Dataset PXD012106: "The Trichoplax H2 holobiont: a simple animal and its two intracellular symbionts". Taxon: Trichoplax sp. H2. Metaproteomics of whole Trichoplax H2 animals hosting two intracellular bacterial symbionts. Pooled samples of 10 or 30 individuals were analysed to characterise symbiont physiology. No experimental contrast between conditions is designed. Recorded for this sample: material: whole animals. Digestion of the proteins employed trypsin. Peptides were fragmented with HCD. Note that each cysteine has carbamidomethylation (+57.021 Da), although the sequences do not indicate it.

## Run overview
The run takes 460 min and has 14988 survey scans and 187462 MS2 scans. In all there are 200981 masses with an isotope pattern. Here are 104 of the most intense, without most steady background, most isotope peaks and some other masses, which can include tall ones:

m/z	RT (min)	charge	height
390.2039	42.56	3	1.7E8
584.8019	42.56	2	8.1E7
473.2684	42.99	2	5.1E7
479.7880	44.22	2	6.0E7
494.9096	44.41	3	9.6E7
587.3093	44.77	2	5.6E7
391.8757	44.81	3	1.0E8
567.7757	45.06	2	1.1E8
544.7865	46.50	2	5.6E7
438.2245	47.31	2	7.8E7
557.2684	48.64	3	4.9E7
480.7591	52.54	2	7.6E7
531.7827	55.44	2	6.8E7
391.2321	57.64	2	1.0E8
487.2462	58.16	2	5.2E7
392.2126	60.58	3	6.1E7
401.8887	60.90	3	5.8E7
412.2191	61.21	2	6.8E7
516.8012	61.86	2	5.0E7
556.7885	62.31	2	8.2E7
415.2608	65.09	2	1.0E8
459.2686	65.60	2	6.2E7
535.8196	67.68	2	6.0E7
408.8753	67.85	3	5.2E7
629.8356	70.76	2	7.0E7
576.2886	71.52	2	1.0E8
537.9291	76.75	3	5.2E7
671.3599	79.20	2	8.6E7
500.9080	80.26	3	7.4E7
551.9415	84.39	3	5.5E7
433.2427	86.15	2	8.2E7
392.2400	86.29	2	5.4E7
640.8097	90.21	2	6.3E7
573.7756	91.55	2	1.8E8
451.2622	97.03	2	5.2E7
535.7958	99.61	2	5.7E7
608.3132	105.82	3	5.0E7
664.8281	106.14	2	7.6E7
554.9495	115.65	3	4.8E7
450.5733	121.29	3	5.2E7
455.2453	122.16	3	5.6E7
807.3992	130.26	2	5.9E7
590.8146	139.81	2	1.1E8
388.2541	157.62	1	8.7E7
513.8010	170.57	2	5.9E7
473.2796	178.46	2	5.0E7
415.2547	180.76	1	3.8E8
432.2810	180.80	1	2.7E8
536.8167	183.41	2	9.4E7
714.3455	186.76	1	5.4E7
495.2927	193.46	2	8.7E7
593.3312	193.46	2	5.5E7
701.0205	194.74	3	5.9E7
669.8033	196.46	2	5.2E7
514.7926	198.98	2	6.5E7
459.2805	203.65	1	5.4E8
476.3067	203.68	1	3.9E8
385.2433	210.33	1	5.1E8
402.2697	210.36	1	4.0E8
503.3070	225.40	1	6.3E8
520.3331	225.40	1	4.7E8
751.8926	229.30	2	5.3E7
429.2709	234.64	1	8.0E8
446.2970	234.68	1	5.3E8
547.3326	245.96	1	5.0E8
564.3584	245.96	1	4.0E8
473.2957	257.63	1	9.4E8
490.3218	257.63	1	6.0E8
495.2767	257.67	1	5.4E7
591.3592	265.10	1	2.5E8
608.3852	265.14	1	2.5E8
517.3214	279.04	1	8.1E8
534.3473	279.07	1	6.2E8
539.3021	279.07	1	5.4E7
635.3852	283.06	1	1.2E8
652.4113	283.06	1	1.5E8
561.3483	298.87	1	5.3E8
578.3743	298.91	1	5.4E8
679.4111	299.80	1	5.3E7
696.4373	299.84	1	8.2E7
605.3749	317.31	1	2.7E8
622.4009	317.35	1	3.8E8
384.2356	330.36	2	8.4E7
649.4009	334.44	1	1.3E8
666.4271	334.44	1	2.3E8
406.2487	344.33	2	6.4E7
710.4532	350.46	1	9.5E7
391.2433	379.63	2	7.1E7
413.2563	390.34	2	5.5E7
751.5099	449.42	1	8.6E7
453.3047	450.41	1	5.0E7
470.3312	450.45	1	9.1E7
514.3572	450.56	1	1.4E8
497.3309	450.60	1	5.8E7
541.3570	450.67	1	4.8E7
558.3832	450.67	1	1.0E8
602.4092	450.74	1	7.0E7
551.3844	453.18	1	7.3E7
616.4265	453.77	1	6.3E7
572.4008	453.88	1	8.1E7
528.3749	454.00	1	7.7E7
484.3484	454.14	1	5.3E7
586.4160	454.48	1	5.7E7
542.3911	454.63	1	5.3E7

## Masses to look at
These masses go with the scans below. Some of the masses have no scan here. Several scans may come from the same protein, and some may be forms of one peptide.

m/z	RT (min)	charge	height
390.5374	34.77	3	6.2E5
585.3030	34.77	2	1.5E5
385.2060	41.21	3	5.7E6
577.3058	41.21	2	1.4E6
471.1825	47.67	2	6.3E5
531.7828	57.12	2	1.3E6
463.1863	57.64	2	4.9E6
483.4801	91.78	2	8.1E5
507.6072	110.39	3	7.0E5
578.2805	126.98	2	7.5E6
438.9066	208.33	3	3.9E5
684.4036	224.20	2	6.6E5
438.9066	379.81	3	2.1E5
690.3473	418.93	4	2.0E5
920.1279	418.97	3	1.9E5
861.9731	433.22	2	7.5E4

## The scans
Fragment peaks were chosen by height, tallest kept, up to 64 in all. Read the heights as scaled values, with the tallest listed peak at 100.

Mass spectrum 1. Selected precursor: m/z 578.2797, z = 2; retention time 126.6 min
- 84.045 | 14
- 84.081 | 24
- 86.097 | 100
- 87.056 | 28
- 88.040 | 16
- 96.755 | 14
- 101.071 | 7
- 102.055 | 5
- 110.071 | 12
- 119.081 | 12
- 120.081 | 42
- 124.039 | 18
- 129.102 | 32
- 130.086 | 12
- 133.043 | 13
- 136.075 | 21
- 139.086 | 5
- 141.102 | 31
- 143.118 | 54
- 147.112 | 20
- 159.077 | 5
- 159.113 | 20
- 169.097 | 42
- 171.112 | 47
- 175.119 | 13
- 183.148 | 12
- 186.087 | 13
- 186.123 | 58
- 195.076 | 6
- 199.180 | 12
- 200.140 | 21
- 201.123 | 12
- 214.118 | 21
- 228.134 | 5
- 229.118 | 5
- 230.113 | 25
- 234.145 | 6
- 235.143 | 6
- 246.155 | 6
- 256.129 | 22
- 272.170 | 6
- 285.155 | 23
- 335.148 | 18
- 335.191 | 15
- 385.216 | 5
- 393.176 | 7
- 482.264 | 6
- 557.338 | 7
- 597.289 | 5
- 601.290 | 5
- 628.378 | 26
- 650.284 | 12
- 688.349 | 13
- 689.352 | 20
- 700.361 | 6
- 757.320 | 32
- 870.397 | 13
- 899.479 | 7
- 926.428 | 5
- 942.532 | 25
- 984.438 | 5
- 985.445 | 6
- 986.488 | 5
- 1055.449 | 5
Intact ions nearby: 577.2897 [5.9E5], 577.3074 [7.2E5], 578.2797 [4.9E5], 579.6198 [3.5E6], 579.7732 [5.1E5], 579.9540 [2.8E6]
Peaks accounted for:
| m/z | ion |
|---|---|
| 147.112 | y1 +K |
| 234.145 | y2 +S |
| 335.191 | y3 +T |
| 482.264 | y4 +F |
| 597.289 | y5 +D |
| 757.320 | y6 +C |
| 870.397 | y7 +L |
| 984.438 | y8 +N |
| 171.112 | b2 +VA |
| 285.155 | b3 +N |
| 129.102 | y1-H2O |
| 130.086 | y1-NH3 |
| 143.118 | a2 |
| 84.081 | imm K-NH3 |
| 86.097 | imm L/I |
| 87.056 | imm N |
| 88.040 | imm D |
| 120.081 | imm F |
| 133.043 | imm C(cam) |
| 985.445 | y8+i |
Assignment: VANLCDFTSK picked at isotope +1
Match probability: 0.90
Could also be: TQYLSLDCR (prob. 0.05)
Protein: Clathrin light chain (TRIADDRAFT_63622, B3RNA5, Trichoplax adhaerens)

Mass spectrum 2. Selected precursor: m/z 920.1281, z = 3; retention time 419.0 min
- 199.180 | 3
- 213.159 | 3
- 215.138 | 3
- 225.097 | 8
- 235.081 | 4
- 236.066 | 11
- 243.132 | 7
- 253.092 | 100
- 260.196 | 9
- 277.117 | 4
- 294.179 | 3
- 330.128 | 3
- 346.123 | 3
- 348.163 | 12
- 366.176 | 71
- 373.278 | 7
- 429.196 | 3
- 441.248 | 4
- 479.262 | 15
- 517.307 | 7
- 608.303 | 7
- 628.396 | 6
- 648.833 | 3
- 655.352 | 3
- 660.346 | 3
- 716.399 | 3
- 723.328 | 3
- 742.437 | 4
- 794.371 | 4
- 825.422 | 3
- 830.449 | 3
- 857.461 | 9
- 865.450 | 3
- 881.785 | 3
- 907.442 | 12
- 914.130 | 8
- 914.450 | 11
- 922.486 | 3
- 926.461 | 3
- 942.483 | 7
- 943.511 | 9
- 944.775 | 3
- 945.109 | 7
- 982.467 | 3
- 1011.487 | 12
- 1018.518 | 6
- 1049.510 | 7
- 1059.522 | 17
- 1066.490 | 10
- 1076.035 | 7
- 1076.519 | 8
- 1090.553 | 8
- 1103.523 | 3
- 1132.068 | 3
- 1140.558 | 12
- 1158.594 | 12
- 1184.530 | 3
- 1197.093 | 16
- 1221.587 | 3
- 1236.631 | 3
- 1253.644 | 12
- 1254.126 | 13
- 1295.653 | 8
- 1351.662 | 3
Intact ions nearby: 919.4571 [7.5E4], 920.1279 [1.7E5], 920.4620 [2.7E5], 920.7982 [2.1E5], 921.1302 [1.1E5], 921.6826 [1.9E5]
Peaks accounted for:
| m/z | ion |
|---|---|
| 260.196 | y2 +LK |
| 373.278 | y3 +L |
| 628.396 | y6 +PSA |
| 742.437 | y7 +N |
| 857.461 | y8 +D |
| 1059.522 | y10 +SD |
| 1158.594 | y11 +V |
| 1295.653 | y12 +H |
| 926.461 | y16^2 |
| 1018.518 | y18^2 +AL |
| 1076.035 | y19^2 +D |
| 1140.558 | y20^2 +E |
| 1197.093 | y21^2 +I |
| 1253.644 | y22^2 +L |
| 881.785 | y23^3 +H |
| 253.092 | b2 +DH |
| 366.176 | b3 +L |
| 479.262 | b4 +I |
| 608.303 | b5 +E |
| 723.328 | b6 +D |
| 794.371 | b7 +A |
| 907.442 | b8 +L |
| 1221.587 | b10 +WQ |
| 235.081 | b2-H2O |
| 348.163 | b3-H2O |
| 1184.530 | b21-H2O^2 |
| 225.097 | a2 |
| 914.130 | prec-H2O^3 |
| 914.450 | prec-NH3^3 |
| 215.138 | int. IE-CO |
| 243.132 | int. IE |
| 429.196 | int. IEDA |
Assignment: DHLIEDALWQLEHVSDDNPSALLK
Match probability: 0.99
Protein: HECT-type E3 ubiquitin transferase (TRIADDRAFT_32725, B3SBA4, Trichoplax adhaerens)

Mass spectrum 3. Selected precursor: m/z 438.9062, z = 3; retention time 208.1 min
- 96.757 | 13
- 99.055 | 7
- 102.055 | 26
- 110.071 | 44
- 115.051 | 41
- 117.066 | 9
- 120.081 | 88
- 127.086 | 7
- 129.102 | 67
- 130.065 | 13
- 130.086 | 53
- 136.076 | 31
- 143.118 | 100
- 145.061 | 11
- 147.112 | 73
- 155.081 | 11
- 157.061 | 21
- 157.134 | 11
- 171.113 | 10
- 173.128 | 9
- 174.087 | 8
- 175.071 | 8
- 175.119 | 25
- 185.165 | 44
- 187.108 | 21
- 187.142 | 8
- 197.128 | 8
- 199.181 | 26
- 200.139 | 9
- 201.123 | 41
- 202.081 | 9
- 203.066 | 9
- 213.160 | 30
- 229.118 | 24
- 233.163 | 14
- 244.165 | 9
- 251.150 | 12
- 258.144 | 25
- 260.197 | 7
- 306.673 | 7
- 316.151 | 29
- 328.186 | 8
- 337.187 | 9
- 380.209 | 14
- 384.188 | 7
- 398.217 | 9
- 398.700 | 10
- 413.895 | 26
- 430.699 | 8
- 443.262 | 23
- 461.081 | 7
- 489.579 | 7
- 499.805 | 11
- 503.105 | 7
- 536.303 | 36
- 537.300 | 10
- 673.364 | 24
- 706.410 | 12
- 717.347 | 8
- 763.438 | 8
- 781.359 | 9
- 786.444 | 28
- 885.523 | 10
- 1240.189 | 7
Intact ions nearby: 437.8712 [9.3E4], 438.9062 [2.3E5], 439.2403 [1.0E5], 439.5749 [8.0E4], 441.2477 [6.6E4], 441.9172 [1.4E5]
Peaks accounted for:
| m/z | ion |
|---|---|
| 147.112 | y1 +K |
| 536.303 | y4 +FIE |
| 673.364 | y5 +H |
| 337.187 | y5^2 |
| 786.444 | y6 +L |
| 885.523 | y7 +V |
| 443.262 | y7^2 |
| 499.805 | y8^2 +L |
| 115.051 | b2 +GG |
| 202.081 | b3 +S |
| 129.102 | y1-H2O |
| 130.086 | y1-NH3 |
| 258.144 | y2-H2O |
| 328.186 | y5-H2O^2 |
| 174.087 | a3 |
| 316.151 | int. SDL |
| 398.217 | int. LHF |
| 102.055 | imm E |
| 110.071 | imm H |
| 120.081 | imm F |
Assignment: GGSDLVLHFIEK
Match probability: 0.99
Protein: Ubiquinone biosynthesis protein (TRIADDRAFT_5066, B3RV39, Trichoplax adhaerens)

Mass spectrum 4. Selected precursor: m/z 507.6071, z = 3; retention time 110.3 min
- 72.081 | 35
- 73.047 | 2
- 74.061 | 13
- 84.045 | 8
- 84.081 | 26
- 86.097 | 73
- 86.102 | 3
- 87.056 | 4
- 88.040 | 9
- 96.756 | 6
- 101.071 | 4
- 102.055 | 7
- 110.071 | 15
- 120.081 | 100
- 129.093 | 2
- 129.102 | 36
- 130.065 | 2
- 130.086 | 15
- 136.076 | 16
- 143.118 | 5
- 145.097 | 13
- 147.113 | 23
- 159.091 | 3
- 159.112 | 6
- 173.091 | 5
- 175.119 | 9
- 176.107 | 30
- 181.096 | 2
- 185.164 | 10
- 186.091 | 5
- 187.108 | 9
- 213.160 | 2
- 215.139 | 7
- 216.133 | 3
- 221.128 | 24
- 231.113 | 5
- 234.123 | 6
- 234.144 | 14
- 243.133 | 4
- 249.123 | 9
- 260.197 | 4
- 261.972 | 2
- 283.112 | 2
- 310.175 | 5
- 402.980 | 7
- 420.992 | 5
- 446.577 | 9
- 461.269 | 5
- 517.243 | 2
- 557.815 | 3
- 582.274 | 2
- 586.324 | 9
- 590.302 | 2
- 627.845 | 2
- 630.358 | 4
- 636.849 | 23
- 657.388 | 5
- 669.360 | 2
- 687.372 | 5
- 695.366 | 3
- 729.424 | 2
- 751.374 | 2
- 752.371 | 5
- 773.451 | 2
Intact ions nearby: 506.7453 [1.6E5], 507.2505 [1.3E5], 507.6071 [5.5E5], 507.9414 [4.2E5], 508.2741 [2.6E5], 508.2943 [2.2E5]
Peaks accounted for:
| m/z | ion |
|---|---|
| 147.113 | y1 +K |
| 74.061 | y1^2 |
| 234.144 | y2 +S |
| 461.269 | y5 +GGL |
| 657.388 | y7 +PV |
| 557.815 | y11^2 |
| 586.324 | y12^2 +G |
| 636.849 | y13^2 +T |
| 687.372 | y14^2 +T |
| 249.123 | b2 +FT |
| 129.102 | y1-H2O |
| 130.086 | y1-NH3 |
| 216.133 | y2-H2O |
| 627.845 | y13-H2O^2 |
| 231.113 | b2-H2O |
| 221.128 | a2 |
| 72.081 | imm V |
| 84.081 | imm K-NH3 |
| 86.097 | imm L/I |
| 88.040 | imm D |
| 120.081 | imm F |
Assignment: FTTGSDRVPVGGLSK
Match probability: 0.99
Protein: HECT-type E3 ubiquitin transferase (TRIADDRAFT_32725, B3SBA4, Trichoplax adhaerens)

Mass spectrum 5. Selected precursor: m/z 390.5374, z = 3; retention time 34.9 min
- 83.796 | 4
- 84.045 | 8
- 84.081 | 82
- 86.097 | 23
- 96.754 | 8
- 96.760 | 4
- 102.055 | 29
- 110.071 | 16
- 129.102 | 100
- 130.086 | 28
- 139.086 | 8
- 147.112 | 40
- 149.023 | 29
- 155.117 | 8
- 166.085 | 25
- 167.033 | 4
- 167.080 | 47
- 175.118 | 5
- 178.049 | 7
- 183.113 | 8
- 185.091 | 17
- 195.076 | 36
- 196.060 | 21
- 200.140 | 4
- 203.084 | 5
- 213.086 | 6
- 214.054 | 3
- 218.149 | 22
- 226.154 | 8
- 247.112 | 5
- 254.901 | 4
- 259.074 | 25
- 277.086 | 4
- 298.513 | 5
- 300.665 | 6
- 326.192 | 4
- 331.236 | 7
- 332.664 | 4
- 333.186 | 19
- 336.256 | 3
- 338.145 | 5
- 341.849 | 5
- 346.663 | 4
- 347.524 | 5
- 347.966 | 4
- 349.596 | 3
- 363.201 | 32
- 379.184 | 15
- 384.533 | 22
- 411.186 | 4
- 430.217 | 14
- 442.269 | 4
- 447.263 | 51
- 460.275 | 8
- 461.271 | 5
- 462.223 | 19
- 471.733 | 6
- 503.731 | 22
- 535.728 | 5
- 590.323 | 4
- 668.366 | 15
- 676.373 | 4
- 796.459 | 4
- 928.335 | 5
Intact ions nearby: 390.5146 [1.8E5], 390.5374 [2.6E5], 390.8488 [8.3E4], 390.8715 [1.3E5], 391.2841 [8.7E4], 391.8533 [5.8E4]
Peaks accounted for:
| m/z | ion |
|---|---|
| 147.112 | y1 +K |
| 218.149 | y2 +A |
| 331.236 | y3 +I |
| 460.275 | y4 +E |
| 668.366 | y6 +AH |
| 796.459 | y7 +K |
| 447.263 | y8^2 +P |
| 298.513 | y8^3 |
| 347.524 | y9^3 +M[Oxidation] |
| 277.086 | b2 +EM[Oxidation] |
| 129.102 | y1-H2O |
| 130.086 | y1-NH3 |
| 200.140 | y2-H2O |
| 442.269 | y4-H2O |
| 213.086 | b2-CH4SO |
| 259.074 | b2-H2O |
| 346.663 | b6-H2O^2 |
| 411.186 | b7-H2O^2 |
| 503.731 | b9-NH3^2 |
| 102.055 | a1 |
| 384.533 | prec-H2O^3 |
| 338.145 | int. AHE |
| 676.373 | int. PKAHEI |
| 84.045 | imm E-H2O |
| 84.081 | imm K-NH3 |
| 86.097 | imm L/I |
| 110.071 | imm H |
Assignment: EM[Oxidation]PKAHEIAK
Match probability: 0.99
Protein: HMG box domain-containing protein (TRIADDRAFT_56397, B3RY09, Trichoplax adhaerens)

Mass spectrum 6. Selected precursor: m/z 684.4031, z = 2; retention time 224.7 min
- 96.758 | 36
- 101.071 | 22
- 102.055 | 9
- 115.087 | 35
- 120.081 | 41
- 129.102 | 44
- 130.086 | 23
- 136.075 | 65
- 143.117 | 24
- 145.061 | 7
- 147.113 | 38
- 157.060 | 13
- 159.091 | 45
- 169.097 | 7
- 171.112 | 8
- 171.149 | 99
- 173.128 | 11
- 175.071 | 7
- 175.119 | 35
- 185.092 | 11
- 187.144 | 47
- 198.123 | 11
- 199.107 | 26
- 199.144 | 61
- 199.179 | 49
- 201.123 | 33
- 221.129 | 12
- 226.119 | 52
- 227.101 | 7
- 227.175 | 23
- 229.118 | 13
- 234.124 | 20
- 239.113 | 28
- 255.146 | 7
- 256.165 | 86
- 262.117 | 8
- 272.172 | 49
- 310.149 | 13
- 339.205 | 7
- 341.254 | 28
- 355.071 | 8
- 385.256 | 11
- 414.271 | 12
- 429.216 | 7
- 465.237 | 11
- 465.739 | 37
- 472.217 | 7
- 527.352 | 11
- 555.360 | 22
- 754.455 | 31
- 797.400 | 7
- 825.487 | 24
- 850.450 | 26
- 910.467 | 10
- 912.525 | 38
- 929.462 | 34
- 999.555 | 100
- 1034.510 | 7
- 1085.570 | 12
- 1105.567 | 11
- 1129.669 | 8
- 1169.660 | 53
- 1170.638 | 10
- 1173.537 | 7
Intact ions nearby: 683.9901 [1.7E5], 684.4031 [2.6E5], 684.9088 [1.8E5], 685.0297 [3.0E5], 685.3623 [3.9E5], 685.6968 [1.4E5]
Peaks accounted for:
| m/z | ion |
|---|---|
| 175.119 | y1 +R |
| 272.172 | y2 +P |
| 385.256 | y3 +L |
| 555.360 | y5 +GL |
| 754.455 | y7 +AQ |
| 825.487 | y8 +A |
| 912.525 | y9 +S |
| 999.555 | y10 +S |
| 1169.660 | y12 +GL |
| 199.144 | b2 +VV |
| 256.165 | b3 +G |
| 255.146 | y2-NH3 |
| 171.149 | a2 |
| 101.071 | imm Q |
Assignment: VVGLSSAAQGLLPR
Match probability: 0.99
Protein: Ubiquinone biosynthesis protein (TRIADDRAFT_5066, B3RV39, Trichoplax adhaerens)

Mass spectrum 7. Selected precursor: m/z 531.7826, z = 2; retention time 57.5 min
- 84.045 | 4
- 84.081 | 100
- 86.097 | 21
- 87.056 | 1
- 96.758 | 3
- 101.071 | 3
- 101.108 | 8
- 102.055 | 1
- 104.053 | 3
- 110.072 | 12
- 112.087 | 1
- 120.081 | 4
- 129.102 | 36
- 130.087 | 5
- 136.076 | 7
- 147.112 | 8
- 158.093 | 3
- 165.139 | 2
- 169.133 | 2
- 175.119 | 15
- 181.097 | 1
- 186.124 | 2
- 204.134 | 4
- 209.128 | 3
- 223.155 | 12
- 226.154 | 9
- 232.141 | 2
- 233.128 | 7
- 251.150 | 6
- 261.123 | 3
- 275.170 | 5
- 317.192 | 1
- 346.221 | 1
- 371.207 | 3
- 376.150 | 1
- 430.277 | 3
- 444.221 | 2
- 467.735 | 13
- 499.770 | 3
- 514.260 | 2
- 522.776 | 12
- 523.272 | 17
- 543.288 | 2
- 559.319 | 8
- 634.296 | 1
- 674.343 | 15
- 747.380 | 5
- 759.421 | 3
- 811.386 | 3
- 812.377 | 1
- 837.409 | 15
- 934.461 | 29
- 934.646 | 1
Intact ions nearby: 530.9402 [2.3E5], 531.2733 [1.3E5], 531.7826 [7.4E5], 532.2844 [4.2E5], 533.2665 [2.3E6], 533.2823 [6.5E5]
Peaks accounted for:
| m/z | ion |
|---|---|
| 175.119 | y1 +R |
| 317.192 | y3 +AA |
| 430.277 | y4 +L |
| 559.319 | y5 +E |
| 674.343 | y6 +D |
| 837.409 | y7 +Y |
| 934.461 | y8 +P |
| 467.735 | y8^2 |
| 226.154 | b2 +KP |
| 158.093 | y1-NH3 |
| 209.128 | b2-NH3 |
| 371.207 | b3-H2O |
| 101.108 | a1 |
| 522.776 | prec-H2O^2 |
| 523.272 | prec-NH3^2 |
| 233.128 | int. PY-CO |
| 261.123 | int. PY |
| 376.150 | int. PYD |
| 84.045 | imm E-H2O |
| 84.081 | imm K-NH3 |
| 86.097 | imm L/I |
| 102.055 | imm E |
| 112.087 | imm R-NH3 |
| 136.076 | imm Y |
Assignment: KPYDELAAR
Match probability: 0.99
Protein: HMG box domain-containing protein (TRIADDRAFT_56397, B3RY09, Trichoplax adhaerens)

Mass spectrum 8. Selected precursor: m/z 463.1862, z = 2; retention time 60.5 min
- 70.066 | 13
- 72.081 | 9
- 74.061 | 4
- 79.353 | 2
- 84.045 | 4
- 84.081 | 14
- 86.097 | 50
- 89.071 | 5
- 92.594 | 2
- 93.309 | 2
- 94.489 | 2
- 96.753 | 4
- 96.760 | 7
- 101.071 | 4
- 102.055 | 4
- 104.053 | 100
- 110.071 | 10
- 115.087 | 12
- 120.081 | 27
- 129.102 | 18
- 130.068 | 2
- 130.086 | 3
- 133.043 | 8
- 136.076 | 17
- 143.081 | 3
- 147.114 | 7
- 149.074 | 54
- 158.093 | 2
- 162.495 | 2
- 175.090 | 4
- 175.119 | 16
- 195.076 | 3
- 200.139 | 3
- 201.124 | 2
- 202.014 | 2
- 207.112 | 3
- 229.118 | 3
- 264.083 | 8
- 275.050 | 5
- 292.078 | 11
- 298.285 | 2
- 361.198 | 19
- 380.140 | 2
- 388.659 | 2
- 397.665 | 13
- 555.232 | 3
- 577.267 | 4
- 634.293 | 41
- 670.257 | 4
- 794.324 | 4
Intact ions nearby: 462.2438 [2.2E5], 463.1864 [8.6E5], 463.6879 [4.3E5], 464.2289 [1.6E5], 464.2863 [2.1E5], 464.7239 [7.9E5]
Peaks accounted for:
| m/z | ion |
|---|---|
| 175.119 | y1 +R |
| 361.198 | y2 +W |
| 577.267 | y4 +SE |
| 634.293 | y5 +G |
| 794.324 | y6 +C |
| 397.665 | y6^2 |
| 292.078 | b2 +MC |
| 158.093 | y1-NH3 |
| 388.659 | y6-H2O^2 |
| 264.083 | a2 |
| 84.045 | imm E-H2O |
| 102.055 | imm E |
| 104.053 | imm M |
| 133.043 | imm C(cam) |
Assignment: MCGSEWR
Match probability: 0.99
Protein: HMG box domain-containing protein (TRIADDRAFT_56397, B3RY09, Trichoplax adhaerens)

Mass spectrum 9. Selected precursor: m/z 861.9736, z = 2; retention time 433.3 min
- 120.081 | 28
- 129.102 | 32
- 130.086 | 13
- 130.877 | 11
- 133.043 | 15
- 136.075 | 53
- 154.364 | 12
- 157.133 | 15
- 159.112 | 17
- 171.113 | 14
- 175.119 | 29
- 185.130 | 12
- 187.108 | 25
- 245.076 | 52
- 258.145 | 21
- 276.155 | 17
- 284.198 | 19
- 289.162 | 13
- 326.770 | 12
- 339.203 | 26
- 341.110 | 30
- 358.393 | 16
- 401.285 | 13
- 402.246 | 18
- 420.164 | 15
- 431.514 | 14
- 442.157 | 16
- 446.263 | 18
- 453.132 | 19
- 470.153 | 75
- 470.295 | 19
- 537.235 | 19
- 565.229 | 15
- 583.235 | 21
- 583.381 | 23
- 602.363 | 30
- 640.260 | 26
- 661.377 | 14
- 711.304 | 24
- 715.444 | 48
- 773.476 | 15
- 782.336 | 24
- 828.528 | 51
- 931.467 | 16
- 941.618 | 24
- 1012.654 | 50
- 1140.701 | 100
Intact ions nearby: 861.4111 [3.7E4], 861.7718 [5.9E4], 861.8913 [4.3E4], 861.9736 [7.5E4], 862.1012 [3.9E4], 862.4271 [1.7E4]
Peaks accounted for:
| m/z | ion |
|---|---|
| 175.119 | y1 +R |
| 289.162 | y2 +N |
| 402.246 | y3 +L |
| 602.363 | y5 +SL |
| 715.444 | y6 +L |
| 828.528 | y7 +I |
| 941.618 | y8 +I |
| 1012.654 | y9 +A |
| 1140.701 | y11 +GA |
| 341.110 | b3 +[Gln->pyro-Glu]-QND |
| 470.153 | b4 +E |
| 583.235 | b5 +I |
| 640.260 | b6 +G |
| 711.304 | b7 +A |
| 782.336 | b8 +A |
| 453.132 | b4-NH3 |
| 565.229 | b5-H2O |
| 442.157 | a4 |
| 157.133 | int. AI-CO |
| 171.113 | int. IG |
| 185.130 | int. AI |
| 245.076 | int. DE |
Assignment: [Gln->pyro-Glu]-QNDEIGAAIILSLLNR
Match probability: 0.99
Protein: HECT-type E3 ubiquitin transferase (TRIADDRAFT_32725, B3SBA4, Trichoplax adhaerens)

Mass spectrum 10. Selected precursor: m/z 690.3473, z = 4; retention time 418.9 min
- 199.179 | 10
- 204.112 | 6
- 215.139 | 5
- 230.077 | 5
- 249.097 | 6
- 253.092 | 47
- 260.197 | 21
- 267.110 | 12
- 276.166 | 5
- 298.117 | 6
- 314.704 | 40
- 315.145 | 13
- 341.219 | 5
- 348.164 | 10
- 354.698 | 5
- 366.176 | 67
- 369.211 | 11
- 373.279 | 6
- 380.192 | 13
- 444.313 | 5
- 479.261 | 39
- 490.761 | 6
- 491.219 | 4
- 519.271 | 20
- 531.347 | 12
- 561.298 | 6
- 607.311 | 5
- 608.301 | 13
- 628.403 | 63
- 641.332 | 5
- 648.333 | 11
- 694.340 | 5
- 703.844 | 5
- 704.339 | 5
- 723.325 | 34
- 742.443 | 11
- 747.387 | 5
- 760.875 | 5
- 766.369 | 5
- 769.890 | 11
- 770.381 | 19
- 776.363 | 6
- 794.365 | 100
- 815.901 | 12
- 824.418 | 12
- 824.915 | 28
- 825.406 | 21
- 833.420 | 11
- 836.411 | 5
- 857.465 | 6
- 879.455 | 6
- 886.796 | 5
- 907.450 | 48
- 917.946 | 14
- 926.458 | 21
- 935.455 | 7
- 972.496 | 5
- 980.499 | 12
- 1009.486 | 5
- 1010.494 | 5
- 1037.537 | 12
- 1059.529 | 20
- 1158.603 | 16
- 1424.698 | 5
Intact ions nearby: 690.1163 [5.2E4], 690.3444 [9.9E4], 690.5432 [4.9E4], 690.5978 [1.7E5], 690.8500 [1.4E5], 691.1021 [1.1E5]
Same neutral mass as scan 2, at another charge and at about the same time. The peaks in common include that scan's y2, y3, y6, y7, y8, y10, y11 and y16^2.
Peaks accounted for:
| m/z | ion |
|---|---|
| 260.197 | y2 +LK |
| 373.279 | y3 +L |
| 444.313 | y4 +A |
| 531.347 | y5 +S |
| 628.403 | y6 +P |
| 314.704 | y6^2 |
| 742.443 | y7 +N |
| 857.465 | y8 +D |
| 972.496 | y9 +D |
| 1059.529 | y10 +S |
| 1158.603 | y11 +V |
| 648.333 | y12^2 +H |
| 1424.698 | y13 +E |
| 833.420 | y15^2 +QL |
| 926.458 | y16^2 +W |
| 253.092 | b2 +DH |
| 366.176 | b3 +L |
| 479.261 | b4 +I |
| 608.301 | b5 +E |
| 723.325 | b6 +D |
| 794.365 | b7 +A |
| 907.450 | b8 +L |
| 703.844 | y13-H2O^2 |
| 704.339 | y13-NH3^2 |
| 760.875 | y14-NH3^2 |
| 824.418 | y15-H2O^2 |
| 824.915 | y15-NH3^2 |
| 917.946 | y16-NH3^2 |
| 348.164 | b3-H2O |
| 776.363 | b7-H2O |
| 766.369 | a7 |
| 879.455 | a8 |
| 230.077 | int. DN |
| 249.097 | int. EH-H2O |
| 267.110 | int. EH |
| 315.145 | int. WQ |
| 369.211 | int. PSAL |
| 380.192 | int. LEH |
Assignment: DHLIEDALWQLEHVSDDNPSALLK
Match probability: 0.99
Protein: HECT-type E3 ubiquitin transferase (TRIADDRAFT_32725, B3SBA4, Trichoplax adhaerens)

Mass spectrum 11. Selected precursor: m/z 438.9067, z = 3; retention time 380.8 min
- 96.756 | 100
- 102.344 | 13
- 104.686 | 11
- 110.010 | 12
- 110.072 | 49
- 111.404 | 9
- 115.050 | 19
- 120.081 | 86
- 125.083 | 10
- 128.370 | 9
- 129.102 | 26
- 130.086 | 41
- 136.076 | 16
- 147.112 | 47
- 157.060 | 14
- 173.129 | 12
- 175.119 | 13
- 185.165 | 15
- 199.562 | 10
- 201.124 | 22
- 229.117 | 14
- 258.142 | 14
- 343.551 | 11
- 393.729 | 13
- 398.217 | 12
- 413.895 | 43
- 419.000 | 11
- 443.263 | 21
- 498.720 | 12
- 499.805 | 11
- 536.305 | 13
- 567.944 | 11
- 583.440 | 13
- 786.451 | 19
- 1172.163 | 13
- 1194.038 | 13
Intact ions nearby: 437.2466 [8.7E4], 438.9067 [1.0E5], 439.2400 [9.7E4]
The same precursor as scan 3, but 173 min later. Recurring here: scan 3's b2, y1, y4, y6, y7^2 and y8^2.
Peaks accounted for:
| m/z | ion |
|---|---|
| 147.112 | y1 +K |
| 536.305 | y4 +FIE |
| 786.451 | y6 +LH |
| 393.729 | y6^2 |
| 443.263 | y7^2 +V |
| 499.805 | y8^2 +L |
| 115.050 | b2 +GG |
| 129.102 | y1-H2O |
| 130.086 | y1-NH3 |
| 258.142 | y2-H2O |
| 201.124 | int. DL-CO |
| 229.117 | int. DL |
| 398.217 | int. LHF |
| 110.072 | imm H |
| 120.081 | imm F |
Assignment: GGSDLVLHFIEK
Match probability: 0.99
Protein: Ubiquinone biosynthesis protein (TRIADDRAFT_5066, B3RV39, Trichoplax adhaerens)

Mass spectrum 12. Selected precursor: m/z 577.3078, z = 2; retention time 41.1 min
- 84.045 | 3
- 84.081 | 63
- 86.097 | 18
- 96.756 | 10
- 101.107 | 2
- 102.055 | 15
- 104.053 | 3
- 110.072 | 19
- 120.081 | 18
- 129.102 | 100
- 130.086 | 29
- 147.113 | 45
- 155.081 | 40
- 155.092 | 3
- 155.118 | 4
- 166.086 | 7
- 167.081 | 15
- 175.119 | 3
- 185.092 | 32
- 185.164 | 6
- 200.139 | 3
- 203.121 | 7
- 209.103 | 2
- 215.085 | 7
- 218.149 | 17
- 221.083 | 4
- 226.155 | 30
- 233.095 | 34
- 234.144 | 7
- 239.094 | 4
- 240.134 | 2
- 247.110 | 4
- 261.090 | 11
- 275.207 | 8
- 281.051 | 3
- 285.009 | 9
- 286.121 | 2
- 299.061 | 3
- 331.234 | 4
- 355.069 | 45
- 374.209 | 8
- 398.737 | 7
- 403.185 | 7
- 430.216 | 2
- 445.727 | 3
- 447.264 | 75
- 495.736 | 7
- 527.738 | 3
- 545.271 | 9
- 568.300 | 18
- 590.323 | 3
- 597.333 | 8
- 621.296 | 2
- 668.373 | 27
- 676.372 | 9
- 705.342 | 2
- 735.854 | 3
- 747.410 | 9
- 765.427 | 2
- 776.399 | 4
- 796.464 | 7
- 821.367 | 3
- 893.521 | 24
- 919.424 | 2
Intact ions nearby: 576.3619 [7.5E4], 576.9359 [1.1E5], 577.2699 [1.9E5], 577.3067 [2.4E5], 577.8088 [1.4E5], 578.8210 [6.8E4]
Against scan 5, this peptide measures about 15.99 Da lighter. Recurring here: that scan's y1, y2, y3, y6, y7 and y8^2. Moved by the same mass: that scan's b2 to 261.090.
Peaks accounted for:
| m/z | ion |
|---|---|
| 147.113 | y1 +K |
| 218.149 | y2 +A |
| 331.234 | y3 +I |
| 597.333 | y5 +HE |
| 668.373 | y6 +A |
| 796.464 | y7 +K |
| 398.737 | y7^2 |
| 893.521 | y8 +P |
| 447.264 | y8^2 |
| 261.090 | b2 +EM |
| 129.102 | y1-H2O |
| 130.086 | y1-NH3 |
| 200.139 | y2-H2O |
| 403.185 | b7-H2O^2 |
| 495.736 | b9-NH3^2 |
| 102.055 | a1 |
| 233.095 | a2 |
| 568.300 | prec-H2O^2 |
| 209.103 | int. AH |
| 226.155 | int. PK |
| 676.372 | int. PKAHEI |
| 84.045 | imm E-H2O |
| 84.081 | imm K-NH3 |
| 86.097 | imm L/I |
| 101.107 | imm K |
| 104.053 | imm M |
| 110.072 | imm H |
Assignment: EMPKAHEIAK
Match probability: 0.99
Protein: HMG box domain-containing protein (TRIADDRAFT_56397, B3RY09, Trichoplax adhaerens)

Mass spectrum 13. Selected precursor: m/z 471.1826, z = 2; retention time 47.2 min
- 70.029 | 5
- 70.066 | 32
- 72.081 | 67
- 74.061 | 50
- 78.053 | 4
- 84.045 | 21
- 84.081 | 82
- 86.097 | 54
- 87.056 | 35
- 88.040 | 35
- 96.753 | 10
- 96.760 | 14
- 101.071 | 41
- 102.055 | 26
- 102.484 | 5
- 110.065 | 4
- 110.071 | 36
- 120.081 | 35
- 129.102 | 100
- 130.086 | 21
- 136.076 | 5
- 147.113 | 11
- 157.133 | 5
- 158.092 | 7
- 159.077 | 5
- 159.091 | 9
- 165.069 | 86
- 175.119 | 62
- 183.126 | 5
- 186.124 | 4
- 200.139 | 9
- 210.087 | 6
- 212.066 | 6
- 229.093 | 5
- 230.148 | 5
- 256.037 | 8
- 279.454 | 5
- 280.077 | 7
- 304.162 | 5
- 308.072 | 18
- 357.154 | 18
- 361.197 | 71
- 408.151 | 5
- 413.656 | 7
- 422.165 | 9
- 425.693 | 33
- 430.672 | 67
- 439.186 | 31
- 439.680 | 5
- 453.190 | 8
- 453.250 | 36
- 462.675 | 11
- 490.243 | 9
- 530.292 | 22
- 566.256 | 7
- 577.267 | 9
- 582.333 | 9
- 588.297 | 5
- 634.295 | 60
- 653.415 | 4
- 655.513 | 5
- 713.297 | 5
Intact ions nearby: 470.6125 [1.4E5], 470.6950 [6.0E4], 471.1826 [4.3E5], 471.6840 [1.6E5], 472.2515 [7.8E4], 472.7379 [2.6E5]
Compared with scan 8, the neutral mass is about 15.99 Da heavier. Recurring here: that scan's y1, y2, y4 and y5. Shifted by that mass: that scan's b2 to 308.072.
Peaks accounted for:
| m/z | ion |
|---|---|
| 175.119 | y1 +R |
| 361.197 | y2 +W |
| 490.243 | y3 +E |
| 577.267 | y4 +S |
| 634.295 | y5 +G |
| 308.072 | b2 +M[Oxidation]C |
| 158.092 | y1-NH3 |
| 280.077 | a2 |
| 439.186 | prec-CH4SO^2 |
| 462.675 | prec-NH3^2 |
| 84.045 | imm E-H2O |
| 102.055 | imm E |
| 159.091 | imm W |
Assignment: M[Oxidation]CGSEWR
Match probability: 0.99
Protein: HMG box domain-containing protein (TRIADDRAFT_56397, B3RY09, Trichoplax adhaerens)

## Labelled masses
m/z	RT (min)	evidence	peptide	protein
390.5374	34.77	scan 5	EM[Oxidation]PKAHEIAK	HMG box domain-containing protein (B3RY09)
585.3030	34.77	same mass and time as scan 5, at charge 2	EM[Oxidation]PKAHEIAK	HMG box domain-containing protein (B3RY09)
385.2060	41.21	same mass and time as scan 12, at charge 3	EMPKAHEIAK	HMG box domain-containing protein (B3RY09)
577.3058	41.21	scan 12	EMPKAHEIAK	HMG box domain-containing protein (B3RY09)
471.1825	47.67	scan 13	M[Oxidation]CGSEWR	HMG box domain-containing protein (B3RY09)
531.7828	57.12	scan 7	KPYDELAAR	HMG box domain-containing protein (B3RY09)
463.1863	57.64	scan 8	MCGSEWR	HMG box domain-containing protein (B3RY09)
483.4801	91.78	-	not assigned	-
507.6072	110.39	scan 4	FTTGSDRVPVGGLSK	HECT-type E3 ubiquitin transferase (B3SBA4)
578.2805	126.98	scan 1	VANLCDFTSK picked at isotope +1	Clathrin light chain (B3RNA5)
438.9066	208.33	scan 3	GGSDLVLHFIEK	Ubiquinone biosynthesis protein (B3RV39)
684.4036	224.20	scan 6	VVGLSSAAQGLLPR	Ubiquinone biosynthesis protein (B3RV39)
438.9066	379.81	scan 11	GGSDLVLHFIEK	Ubiquinone biosynthesis protein (B3RV39)
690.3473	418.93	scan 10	DHLIEDALWQLEHVSDDNPSALLK	HECT-type E3 ubiquitin transferase (B3SBA4)
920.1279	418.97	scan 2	DHLIEDALWQLEHVSDDNPSALLK	HECT-type E3 ubiquitin transferase (B3SBA4)
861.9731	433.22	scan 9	[Gln->pyro-Glu]-QNDEIGAAIILSLLNR	HECT-type E3 ubiquitin transferase (B3SBA4)

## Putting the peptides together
- Scans 2, 4, 9 and 10: 3 peptides of HECT-type E3 ubiquitin transferase (TRIADDRAFT_32725, B3SBA4, Trichoplax adhaerens). These scans cover residues 226-241, 255-278 and 533-547 of its 601 residues.
- Scans 3, 6 and 11: 2 peptides of Ubiquinone biosynthesis protein (TRIADDRAFT_5066, B3RV39, Trichoplax adhaerens). These scans cover residues 27-52 of its 175 residues.
- Scans 5, 7, 8, 12 and 13: 3 peptides of HMG box domain-containing protein (TRIADDRAFT_56397, B3RY09, Trichoplax adhaerens). These scans cover residues 86-102 and 110-118 of its 253 residues.